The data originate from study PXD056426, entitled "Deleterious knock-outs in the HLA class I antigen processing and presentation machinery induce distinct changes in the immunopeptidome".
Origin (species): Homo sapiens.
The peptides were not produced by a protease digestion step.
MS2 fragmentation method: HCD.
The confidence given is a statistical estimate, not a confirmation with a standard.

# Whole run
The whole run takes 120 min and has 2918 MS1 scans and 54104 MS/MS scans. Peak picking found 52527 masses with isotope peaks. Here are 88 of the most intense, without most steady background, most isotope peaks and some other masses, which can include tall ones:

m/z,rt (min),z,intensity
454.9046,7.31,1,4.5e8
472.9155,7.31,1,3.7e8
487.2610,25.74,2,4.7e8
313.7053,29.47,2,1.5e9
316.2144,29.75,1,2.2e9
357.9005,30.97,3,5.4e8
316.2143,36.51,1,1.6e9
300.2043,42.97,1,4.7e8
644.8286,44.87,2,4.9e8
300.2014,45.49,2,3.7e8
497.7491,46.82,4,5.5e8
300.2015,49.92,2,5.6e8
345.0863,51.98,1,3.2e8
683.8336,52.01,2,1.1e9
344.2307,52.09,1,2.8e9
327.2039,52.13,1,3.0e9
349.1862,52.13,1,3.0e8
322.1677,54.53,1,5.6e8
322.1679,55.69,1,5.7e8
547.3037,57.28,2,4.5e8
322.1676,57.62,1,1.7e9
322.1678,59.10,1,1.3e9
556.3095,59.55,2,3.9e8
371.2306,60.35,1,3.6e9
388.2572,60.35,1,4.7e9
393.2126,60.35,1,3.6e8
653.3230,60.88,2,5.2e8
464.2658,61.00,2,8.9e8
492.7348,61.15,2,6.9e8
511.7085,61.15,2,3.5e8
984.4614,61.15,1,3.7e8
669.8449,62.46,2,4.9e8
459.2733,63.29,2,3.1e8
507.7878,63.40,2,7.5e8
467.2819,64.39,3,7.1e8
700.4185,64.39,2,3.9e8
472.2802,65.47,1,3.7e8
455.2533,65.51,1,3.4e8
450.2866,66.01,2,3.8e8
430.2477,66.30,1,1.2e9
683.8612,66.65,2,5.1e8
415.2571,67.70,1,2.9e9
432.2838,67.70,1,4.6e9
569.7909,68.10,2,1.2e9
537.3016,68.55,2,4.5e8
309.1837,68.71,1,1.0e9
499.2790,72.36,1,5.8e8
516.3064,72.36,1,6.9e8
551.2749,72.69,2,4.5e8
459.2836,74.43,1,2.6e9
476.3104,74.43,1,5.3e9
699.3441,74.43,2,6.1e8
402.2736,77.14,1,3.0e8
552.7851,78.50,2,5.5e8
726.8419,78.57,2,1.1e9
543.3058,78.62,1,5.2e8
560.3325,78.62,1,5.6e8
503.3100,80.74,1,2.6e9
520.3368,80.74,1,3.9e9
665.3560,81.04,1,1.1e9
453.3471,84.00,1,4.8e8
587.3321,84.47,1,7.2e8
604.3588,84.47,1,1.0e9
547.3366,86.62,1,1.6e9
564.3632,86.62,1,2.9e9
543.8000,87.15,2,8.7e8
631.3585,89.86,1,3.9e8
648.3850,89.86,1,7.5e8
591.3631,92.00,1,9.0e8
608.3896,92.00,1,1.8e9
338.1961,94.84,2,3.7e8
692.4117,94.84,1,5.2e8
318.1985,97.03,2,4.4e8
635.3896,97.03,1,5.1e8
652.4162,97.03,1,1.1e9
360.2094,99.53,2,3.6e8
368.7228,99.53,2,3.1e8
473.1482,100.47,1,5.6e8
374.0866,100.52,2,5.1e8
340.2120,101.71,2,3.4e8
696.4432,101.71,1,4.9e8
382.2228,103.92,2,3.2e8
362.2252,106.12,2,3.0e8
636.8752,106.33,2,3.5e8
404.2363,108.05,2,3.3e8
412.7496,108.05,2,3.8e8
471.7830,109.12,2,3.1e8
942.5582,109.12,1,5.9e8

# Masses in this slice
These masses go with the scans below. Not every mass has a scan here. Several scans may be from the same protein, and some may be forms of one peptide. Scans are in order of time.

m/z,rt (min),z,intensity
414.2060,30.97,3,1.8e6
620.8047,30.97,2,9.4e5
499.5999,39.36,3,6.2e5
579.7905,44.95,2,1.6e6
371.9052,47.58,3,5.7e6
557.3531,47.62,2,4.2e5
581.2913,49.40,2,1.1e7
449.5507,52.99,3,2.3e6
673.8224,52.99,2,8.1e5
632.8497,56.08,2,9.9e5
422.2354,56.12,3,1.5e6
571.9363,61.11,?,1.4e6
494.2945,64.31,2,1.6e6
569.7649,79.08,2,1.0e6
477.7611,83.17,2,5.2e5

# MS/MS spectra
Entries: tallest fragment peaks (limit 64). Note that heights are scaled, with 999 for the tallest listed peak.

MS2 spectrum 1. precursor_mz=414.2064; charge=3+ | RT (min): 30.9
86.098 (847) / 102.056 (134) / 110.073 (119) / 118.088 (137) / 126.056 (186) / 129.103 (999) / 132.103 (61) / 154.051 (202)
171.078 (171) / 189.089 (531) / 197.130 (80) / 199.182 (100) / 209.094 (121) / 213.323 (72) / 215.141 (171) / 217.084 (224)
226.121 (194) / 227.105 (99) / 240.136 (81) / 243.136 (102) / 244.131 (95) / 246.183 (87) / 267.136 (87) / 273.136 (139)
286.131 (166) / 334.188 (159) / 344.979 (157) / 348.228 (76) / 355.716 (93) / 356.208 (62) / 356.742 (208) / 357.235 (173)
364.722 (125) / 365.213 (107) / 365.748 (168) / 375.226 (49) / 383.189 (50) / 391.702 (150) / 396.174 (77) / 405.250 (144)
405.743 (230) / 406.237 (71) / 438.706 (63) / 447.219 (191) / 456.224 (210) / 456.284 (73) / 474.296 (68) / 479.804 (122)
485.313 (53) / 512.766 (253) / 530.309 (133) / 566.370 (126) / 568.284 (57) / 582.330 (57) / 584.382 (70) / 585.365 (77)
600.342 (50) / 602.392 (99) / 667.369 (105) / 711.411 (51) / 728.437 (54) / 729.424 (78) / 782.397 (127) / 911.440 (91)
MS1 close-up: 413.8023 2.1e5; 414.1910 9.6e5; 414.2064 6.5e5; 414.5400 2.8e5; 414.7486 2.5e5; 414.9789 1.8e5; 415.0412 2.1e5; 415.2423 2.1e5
Fragment ions:
  86.10 imm L/I
  189.09 a2
  512.77 y8++
  217.08 b2
  456.22 y7++
  447.22 y7-H2O++
  334.19 y5++
  391.70 y6++
  102.06 imm E
  530.31 y4
  782.40 y6
  110.07 imm H
  667.37 y5
  243.14 y2-NH3
  911.44 y7
  132.10 y1
  568.28 y9-H2O++
  383.19 y6-NH3++
Proposed peptides:
1. SEIEDHNRQL, 0.99

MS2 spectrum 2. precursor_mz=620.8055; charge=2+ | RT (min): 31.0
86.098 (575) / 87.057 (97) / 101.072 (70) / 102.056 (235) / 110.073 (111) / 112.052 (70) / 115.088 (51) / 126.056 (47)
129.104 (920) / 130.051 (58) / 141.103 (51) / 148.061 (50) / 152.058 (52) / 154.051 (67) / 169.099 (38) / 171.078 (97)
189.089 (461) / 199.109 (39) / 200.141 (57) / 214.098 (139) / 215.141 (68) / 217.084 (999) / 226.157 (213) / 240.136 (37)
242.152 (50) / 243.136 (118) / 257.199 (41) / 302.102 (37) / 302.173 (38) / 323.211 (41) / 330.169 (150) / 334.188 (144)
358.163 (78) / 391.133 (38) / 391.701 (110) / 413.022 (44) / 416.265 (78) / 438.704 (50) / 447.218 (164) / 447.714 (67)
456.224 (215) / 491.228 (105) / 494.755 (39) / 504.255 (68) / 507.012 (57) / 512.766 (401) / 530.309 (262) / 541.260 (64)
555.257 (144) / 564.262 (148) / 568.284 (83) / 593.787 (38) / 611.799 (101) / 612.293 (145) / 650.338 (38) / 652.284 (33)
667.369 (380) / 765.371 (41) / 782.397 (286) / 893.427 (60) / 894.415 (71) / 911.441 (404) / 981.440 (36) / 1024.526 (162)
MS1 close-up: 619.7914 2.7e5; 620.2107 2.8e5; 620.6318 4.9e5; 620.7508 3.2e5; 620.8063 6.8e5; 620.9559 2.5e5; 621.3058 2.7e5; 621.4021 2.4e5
The same neutral mass as scan 1, in a different charge state and at about the same time. Shared peaks include scan 1's y4, y5, y5++, y6, y6++, y7, y7++ and y8++.
Fragment ions:
  217.08 b2
  86.10 imm L/I
  189.09 a2
  911.44 y7
  512.77 y8++
  667.37 y5
  782.40 y6
  530.31 y4
  102.06 imm E
  456.22 y7++
  447.22 y7-H2O++
  1024.53 y8
  330.17 b3
  612.29 p-NH3++
  555.26 b9++
  334.19 y5++
  243.14 y2-NH3
  110.07 imm H
  391.70 y6++
  491.23 b8++
  611.80 p-H2O++
  87.06 imm N
  568.28 y9-H2O++
  416.27 y3
  358.16 internal IED
  894.42 y7-NH3
  101.07 imm Q
  504.26 y8-NH3++
  447.71 y7-NH3++
  893.43 y7-H2O
  242.15 y2-H2O
  765.37 y6-NH3
  650.34 y5-NH3
  302.17 a3
  981.44 b8
Proposed peptides:
1. SEIEDHNRQL, 0.99

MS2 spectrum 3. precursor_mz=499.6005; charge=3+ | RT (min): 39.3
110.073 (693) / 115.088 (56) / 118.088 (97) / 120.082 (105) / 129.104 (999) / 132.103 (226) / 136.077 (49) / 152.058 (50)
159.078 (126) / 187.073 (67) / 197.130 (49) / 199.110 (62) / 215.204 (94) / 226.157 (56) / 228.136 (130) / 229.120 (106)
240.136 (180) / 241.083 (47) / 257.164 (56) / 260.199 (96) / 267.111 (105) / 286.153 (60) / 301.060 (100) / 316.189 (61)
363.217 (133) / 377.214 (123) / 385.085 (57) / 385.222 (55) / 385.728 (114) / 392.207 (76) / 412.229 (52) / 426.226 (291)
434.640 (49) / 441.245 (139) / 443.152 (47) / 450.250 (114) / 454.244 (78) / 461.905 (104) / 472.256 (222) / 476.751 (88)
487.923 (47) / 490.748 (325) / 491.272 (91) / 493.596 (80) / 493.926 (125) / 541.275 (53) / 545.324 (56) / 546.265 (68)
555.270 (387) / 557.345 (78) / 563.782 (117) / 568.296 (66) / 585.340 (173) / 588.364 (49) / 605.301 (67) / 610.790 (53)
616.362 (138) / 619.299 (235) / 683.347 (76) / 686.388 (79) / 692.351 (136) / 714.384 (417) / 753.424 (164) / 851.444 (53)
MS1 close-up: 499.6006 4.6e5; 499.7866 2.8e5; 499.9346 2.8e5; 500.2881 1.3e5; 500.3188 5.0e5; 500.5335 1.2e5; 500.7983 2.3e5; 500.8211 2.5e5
Fragment ions:
  110.07 imm H
  714.38 b6
  555.27 b9++
  490.75 b8++
  426.23 b7++
  619.30 b10++
  132.10 y1
  472.26 b4
  585.34 b5
  493.93 p-NH3+++
  229.12 internal EV
  267.11 internal EH
  260.20 y2
  493.60 p-H2O+++
  686.39 a6
  454.24 b4-H2O
  557.35 a5
  392.21 y6++
  683.35 b11++
  546.27 b9-H2O++
  286.15 b2
  257.16 internal QK
  385.22 b3
  851.44 b7
  610.79 b10-NH3++
Proposed peptides:
1. REVSLEHEEQKL, 0.99

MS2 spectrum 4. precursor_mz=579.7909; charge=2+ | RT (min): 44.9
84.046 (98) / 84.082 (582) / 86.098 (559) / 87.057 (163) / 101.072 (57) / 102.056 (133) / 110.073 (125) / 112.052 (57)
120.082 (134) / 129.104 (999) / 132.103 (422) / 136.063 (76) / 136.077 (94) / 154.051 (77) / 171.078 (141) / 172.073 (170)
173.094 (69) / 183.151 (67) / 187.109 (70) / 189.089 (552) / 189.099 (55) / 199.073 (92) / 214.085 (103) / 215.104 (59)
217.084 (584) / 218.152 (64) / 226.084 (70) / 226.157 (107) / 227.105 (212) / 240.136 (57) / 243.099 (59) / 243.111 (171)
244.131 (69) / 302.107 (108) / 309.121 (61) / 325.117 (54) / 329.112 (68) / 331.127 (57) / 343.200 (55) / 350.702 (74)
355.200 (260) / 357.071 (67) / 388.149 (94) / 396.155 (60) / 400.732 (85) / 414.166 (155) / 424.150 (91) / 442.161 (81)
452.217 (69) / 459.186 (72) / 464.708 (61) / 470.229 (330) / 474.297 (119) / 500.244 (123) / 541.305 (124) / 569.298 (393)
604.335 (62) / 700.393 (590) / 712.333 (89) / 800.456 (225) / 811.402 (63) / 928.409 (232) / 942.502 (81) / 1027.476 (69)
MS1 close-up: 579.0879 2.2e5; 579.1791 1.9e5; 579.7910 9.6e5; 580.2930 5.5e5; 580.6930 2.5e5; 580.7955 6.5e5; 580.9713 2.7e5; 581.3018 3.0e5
Fragment ions:
  700.39 y6
  217.08 b2
  84.08 imm K-NH3
  86.10 imm L/I
  189.09 a2
  132.10 y1
  569.30 internal PEKDV
  470.23 internal PEKD
  355.20 internal PEK
  928.41 b9
  243.11 internal NGA
  87.06 imm N
  102.06 imm E
  474.30 y4
  84.05 imm E-H2O
  388.15 b4
  199.07 b2-H2O
  442.16 b5-NH3
  942.50 y9
  350.70 y6++
  459.19 b5
  1027.48 b10
  464.71 b9++
  331.13 b3
  343.20 internal KDV
Proposed peptides:
1. SENGAPEKDVL, 0.99

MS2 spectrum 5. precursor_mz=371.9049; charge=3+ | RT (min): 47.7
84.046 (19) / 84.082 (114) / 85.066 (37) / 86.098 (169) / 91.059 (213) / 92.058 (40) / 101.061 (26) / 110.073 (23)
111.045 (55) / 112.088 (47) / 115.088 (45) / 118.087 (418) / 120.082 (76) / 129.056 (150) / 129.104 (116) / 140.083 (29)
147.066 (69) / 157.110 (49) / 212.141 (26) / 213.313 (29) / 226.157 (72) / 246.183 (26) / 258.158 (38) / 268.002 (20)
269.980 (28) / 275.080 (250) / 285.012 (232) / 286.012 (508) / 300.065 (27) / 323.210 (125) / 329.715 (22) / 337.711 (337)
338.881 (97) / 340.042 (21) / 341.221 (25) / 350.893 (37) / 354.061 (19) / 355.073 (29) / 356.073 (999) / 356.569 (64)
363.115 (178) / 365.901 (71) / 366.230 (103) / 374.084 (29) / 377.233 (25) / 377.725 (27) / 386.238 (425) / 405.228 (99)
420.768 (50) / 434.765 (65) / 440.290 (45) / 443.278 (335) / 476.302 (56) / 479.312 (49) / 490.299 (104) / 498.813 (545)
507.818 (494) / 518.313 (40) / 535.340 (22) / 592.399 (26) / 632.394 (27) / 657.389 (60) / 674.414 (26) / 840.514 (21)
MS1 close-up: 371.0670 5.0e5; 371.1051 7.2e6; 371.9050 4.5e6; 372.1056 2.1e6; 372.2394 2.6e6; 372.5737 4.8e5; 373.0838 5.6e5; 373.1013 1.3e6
Fragment ions:
  498.81 b8++
  386.24 b6++
  118.09 y1
  337.71 b5++
  86.10 imm L/I
  323.21 internal PPK
  84.08 imm K-NH3
  490.30 b8-NH3++
  366.23 p-NH3+++
  405.23 b3
  120.08 imm F
  365.90 p-H2O+++
  434.77 b7++
  657.39 b5-NH3
  479.31 internal RPPK
  112.09 imm R-NH3
  440.29 y4
  518.31 b4
  258.16 b2
  377.73 b6-NH3++
  674.41 b5
  246.18 y2
  377.23 a3
Proposed peptides:
1. RTFLRPPKV, 0.99

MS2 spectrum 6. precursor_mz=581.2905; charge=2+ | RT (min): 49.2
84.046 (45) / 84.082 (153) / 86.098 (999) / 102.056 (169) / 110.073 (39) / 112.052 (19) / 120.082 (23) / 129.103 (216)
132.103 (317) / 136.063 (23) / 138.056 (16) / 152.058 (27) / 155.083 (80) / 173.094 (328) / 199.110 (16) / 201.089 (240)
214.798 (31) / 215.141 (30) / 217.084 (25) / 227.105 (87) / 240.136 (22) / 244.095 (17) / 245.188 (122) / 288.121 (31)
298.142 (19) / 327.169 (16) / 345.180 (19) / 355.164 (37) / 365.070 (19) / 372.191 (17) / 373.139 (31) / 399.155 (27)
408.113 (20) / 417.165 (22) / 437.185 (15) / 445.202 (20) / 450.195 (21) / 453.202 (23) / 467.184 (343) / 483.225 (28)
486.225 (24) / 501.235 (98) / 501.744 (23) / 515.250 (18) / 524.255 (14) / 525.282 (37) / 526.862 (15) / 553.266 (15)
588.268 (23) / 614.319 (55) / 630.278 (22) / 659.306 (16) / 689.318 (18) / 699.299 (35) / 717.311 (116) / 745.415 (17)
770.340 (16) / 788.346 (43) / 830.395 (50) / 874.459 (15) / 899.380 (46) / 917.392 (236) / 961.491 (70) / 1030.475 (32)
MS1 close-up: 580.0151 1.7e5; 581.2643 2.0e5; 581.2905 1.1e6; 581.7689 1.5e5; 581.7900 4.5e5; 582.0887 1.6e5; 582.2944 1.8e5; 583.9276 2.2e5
Fragment ions:
  86.10 imm L/I
  173.09 a2
  132.10 y1
  201.09 b2
  917.39 b9
  102.06 imm E
  84.08 imm K-NH3
  245.19 y2
  961.49 y9
  899.38 b9-H2O
  84.05 imm E-H2O
  788.35 b8
  1030.48 b10
  373.14 internal GGEE
  288.12 b3
  399.16 b4-H2O
  217.08 internal ES
  417.17 b4
  450.20 b9-H2O++
  345.18 internal SEK
  745.42 y7
  372.19 internal EKGG
  244.10 internal GGE
  659.31 b7
  327.17 internal SEK-H2O
  770.34 b8-H2O
  874.46 y8
Proposed peptides:
1. AESEKGGEELL, 0.99

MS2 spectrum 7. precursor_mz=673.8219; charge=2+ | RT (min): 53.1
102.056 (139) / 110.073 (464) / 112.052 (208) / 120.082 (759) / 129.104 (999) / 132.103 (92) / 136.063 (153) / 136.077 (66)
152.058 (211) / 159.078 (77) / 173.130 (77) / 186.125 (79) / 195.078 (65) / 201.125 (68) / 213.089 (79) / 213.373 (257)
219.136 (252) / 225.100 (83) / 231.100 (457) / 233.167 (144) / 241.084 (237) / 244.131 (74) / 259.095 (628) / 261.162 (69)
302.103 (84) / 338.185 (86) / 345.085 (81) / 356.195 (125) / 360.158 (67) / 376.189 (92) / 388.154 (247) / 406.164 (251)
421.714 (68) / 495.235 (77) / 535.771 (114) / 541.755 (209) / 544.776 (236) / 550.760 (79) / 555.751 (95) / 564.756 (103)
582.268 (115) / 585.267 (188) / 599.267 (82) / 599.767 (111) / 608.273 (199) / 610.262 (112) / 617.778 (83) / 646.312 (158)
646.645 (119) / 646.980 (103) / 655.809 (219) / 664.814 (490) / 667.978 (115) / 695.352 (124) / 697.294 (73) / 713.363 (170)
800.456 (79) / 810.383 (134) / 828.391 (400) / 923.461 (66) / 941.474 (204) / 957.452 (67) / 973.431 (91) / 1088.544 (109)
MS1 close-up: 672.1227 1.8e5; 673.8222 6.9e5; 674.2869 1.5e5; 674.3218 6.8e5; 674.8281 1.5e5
Fragment ions:
  120.08 imm F
  259.10 b2
  664.81 p-H2O++
  110.07 imm H
  231.10 a2
  828.39 y7
  219.14 y2
  406.16 b3
  388.15 b3-H2O
  241.08 b2-H2O
  544.78 y9++
  941.47 y8
  608.27 b10++
  585.27 y5
  713.36 y6
  233.17 internal FL-CO
  102.06 a1
  810.38 y7-H2O
  356.20 y3
  695.35 y6-H2O
  535.77 y9-H2O++
  599.77 b10-H2O++ isotope
  1088.54 y9
  564.76 b9++
  555.75 b9-H2O++
  132.10 y1
  376.19 internal FLD
  973.43 b8-H2O
  338.19 y3-H2O
  225.10 internal HS
  599.27 b10-H2O++
  495.24 internal KNDH
  244.13 internal DK
  261.16 internal FL
  201.13 y2-H2O
  923.46 y8-H2O
Proposed peptides:
1. EEFLDKNDHSL, 0.99

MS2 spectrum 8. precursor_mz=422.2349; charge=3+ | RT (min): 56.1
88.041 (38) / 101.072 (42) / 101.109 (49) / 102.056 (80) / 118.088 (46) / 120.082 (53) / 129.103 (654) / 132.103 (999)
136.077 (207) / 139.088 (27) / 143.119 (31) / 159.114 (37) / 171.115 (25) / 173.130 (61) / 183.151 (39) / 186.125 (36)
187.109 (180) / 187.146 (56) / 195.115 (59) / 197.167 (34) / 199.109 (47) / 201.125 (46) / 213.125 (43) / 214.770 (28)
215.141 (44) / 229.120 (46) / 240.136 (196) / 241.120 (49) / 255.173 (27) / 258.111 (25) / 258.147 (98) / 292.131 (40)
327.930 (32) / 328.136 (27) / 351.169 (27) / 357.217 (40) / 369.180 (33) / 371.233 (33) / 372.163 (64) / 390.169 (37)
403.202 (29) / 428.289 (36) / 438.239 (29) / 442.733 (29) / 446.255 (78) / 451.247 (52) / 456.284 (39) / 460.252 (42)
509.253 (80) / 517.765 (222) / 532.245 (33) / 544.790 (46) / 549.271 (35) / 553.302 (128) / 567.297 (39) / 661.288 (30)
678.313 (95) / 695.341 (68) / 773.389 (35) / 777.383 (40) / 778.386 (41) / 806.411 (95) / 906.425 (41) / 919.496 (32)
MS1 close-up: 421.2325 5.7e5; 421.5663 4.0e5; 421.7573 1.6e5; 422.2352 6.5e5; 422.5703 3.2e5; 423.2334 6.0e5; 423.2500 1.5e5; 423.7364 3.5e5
Fragment ions:
  132.10 y1
  517.77 b8++
  136.08 imm Y
  240.14 b2-H2O
  258.15 b2
  678.31 b5
  806.41 b6
  509.25 b8-NH3++
  102.06 imm E
  451.25 b7-H2O++
  241.12 b2-NH3
  101.11 a1
  229.12 internal ID
  201.13 internal ID-CO
  101.07 imm Q
  460.25 b7++
  292.13 internal YQ
  357.22 internal KID
  567.30 b9++
  456.28 internal KIDV
  88.04 imm D
  549.27 b4
  371.23 internal EKI
  532.25 b4-NH3
  919.50 b7
  661.29 b5-NH3
  403.20 b3-H2O
  258.11 internal QE
Proposed peptides:
1. KEYQEKIDVL, 0.99

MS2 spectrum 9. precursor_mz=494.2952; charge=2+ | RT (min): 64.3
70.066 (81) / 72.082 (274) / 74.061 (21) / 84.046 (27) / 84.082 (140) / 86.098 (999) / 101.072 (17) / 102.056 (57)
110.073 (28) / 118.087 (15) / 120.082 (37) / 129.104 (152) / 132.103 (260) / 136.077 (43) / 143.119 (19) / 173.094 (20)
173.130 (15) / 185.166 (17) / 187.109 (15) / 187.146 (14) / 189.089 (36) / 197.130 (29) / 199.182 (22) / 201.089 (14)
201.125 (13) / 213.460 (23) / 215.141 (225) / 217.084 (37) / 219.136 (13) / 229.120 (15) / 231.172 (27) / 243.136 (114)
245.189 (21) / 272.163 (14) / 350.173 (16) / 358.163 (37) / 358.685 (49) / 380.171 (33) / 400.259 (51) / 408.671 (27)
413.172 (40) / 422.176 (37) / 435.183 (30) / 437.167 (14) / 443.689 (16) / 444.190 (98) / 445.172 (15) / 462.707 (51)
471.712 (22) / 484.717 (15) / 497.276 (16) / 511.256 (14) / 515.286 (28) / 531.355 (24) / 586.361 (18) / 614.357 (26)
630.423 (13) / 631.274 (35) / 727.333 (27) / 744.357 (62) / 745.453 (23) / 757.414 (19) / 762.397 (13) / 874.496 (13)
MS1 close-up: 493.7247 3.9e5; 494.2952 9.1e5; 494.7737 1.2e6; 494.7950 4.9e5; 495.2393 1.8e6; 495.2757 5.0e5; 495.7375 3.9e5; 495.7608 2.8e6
Fragment ions:
  86.10 imm L/I
  72.08 imm V
  132.10 y1
  215.14 a2
  84.08 imm K-NH3
  243.14 b2
  102.06 imm E
  400.26 internal VKTA
  358.16 b3
  84.05 imm E-H2O
  231.17 y2
  531.36 y5
  745.45 y7
  74.06 imm T
  173.09 internal TA
  757.41 b7
  272.16 internal TAV
  874.50 y8
  630.42 y6
Proposed peptides:
1. LEDVKTAVL, 0.99

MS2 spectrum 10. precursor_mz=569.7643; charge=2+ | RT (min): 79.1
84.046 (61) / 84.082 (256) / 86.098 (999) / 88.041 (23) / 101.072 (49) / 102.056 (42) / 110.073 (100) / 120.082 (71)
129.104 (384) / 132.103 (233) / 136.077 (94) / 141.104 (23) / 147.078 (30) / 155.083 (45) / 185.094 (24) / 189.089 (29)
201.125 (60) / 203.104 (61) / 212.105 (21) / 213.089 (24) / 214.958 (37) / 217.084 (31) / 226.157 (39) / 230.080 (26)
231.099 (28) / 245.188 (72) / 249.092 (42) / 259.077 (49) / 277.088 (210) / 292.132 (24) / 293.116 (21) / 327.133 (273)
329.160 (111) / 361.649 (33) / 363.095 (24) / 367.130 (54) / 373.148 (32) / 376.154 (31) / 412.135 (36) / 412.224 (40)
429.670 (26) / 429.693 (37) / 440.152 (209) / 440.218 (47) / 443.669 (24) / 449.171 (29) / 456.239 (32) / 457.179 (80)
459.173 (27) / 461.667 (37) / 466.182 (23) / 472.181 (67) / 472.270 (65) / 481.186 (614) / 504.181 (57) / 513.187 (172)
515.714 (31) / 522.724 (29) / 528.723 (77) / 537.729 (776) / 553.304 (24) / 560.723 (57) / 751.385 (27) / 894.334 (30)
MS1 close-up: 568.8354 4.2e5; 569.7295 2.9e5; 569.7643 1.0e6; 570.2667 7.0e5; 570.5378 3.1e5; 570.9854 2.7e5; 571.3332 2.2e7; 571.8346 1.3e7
Fragment ions:
  86.10 imm L/I
  327.13 internal PGGD
  132.10 y1
  277.09 b2
  440.15 b3
  136.08 imm Y
  245.19 y2
  84.05 imm E-H2O
  259.08 b2-H2O
  101.07 imm Q
  440.22 internal PGGDL
  102.06 imm E
  249.09 a2
  376.15 b3-CH4SO
  894.33 b8
  230.08 internal GGD
  553.30 y6-H2O
  213.09 b2-CH4SO
  88.04 imm D
  212.11 internal PGG
Proposed peptides:
1. M[Oxidation]EYQPGGDLL, 0.90

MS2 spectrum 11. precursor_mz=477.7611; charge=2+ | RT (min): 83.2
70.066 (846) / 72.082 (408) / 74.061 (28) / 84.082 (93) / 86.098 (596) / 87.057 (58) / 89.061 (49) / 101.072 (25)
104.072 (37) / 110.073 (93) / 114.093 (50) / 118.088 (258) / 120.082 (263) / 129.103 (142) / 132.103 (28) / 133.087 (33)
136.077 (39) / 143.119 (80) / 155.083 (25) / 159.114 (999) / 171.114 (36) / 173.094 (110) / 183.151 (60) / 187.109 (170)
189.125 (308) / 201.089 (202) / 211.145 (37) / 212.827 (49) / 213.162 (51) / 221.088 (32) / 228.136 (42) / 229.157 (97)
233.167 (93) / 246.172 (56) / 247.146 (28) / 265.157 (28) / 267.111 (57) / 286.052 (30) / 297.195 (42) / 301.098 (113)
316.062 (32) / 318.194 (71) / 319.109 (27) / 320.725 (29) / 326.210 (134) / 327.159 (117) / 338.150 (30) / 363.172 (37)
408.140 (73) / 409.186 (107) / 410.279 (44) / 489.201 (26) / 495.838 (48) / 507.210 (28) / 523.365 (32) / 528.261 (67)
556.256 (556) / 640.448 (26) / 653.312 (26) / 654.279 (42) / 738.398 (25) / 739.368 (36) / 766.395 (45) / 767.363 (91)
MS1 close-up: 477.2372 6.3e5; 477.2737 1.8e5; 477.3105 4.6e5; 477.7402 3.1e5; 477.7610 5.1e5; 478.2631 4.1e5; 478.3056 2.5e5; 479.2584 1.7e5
Fragment ions:
  70.07 imm P
  86.10 imm L/I
  556.26 b5
  72.08 imm V
  189.13 y2
  120.08 imm F
  118.09 y1
  201.09 internal EA
  327.16 b6++
  173.09 internal EA-CO
  409.19 b4
  110.07 imm H
  528.26 a5
  183.15 internal PI-CO
  267.11 b2
  766.40 b7
  211.15 internal PI
  171.11 y2-H2O
  338.15 b3
  653.31 b6
  738.40 a7
Proposed peptides:
1. HEAAFPIAV, 0.99

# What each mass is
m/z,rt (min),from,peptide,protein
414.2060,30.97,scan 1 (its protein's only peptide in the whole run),SEIEDHNRQL,MTCL1 (rests on one peptide)
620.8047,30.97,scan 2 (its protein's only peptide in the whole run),SEIEDHNRQL,MTCL1 (rests on one peptide)
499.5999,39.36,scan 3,REVSLEHEEQKL,CIT
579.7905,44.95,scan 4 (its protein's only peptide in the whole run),SENGAPEKDVL,HAPLN3 (rests on one peptide)
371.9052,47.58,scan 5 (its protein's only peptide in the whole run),RTFLRPPKV,DNAJC8 (rests on one peptide)
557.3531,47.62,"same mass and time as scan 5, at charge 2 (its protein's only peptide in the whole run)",RTFLRPPKV,DNAJC8 (rests on one peptide)
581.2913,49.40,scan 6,AESEKGGEELL,EIF4G1
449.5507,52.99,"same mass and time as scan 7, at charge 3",EEFLDKNDHSL,CIT
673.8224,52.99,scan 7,EEFLDKNDHSL,CIT
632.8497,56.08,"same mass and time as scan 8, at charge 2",KEYQEKIDVL,LRRCC1
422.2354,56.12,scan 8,KEYQEKIDVL,LRRCC1
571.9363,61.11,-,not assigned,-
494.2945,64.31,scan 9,LEDVKTAVL,TSC2
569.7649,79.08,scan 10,M[Oxidation]EYQPGGDLL,CIT
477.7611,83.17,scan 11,HEAAFPIAV,GLE1

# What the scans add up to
- Scans 3, 7 and 10: 3 peptides of Citron Rho-interacting kinase (CIT, O14578). These scans cover residues 174-183, 859-870 and 1762-1772 of its 2027 residues.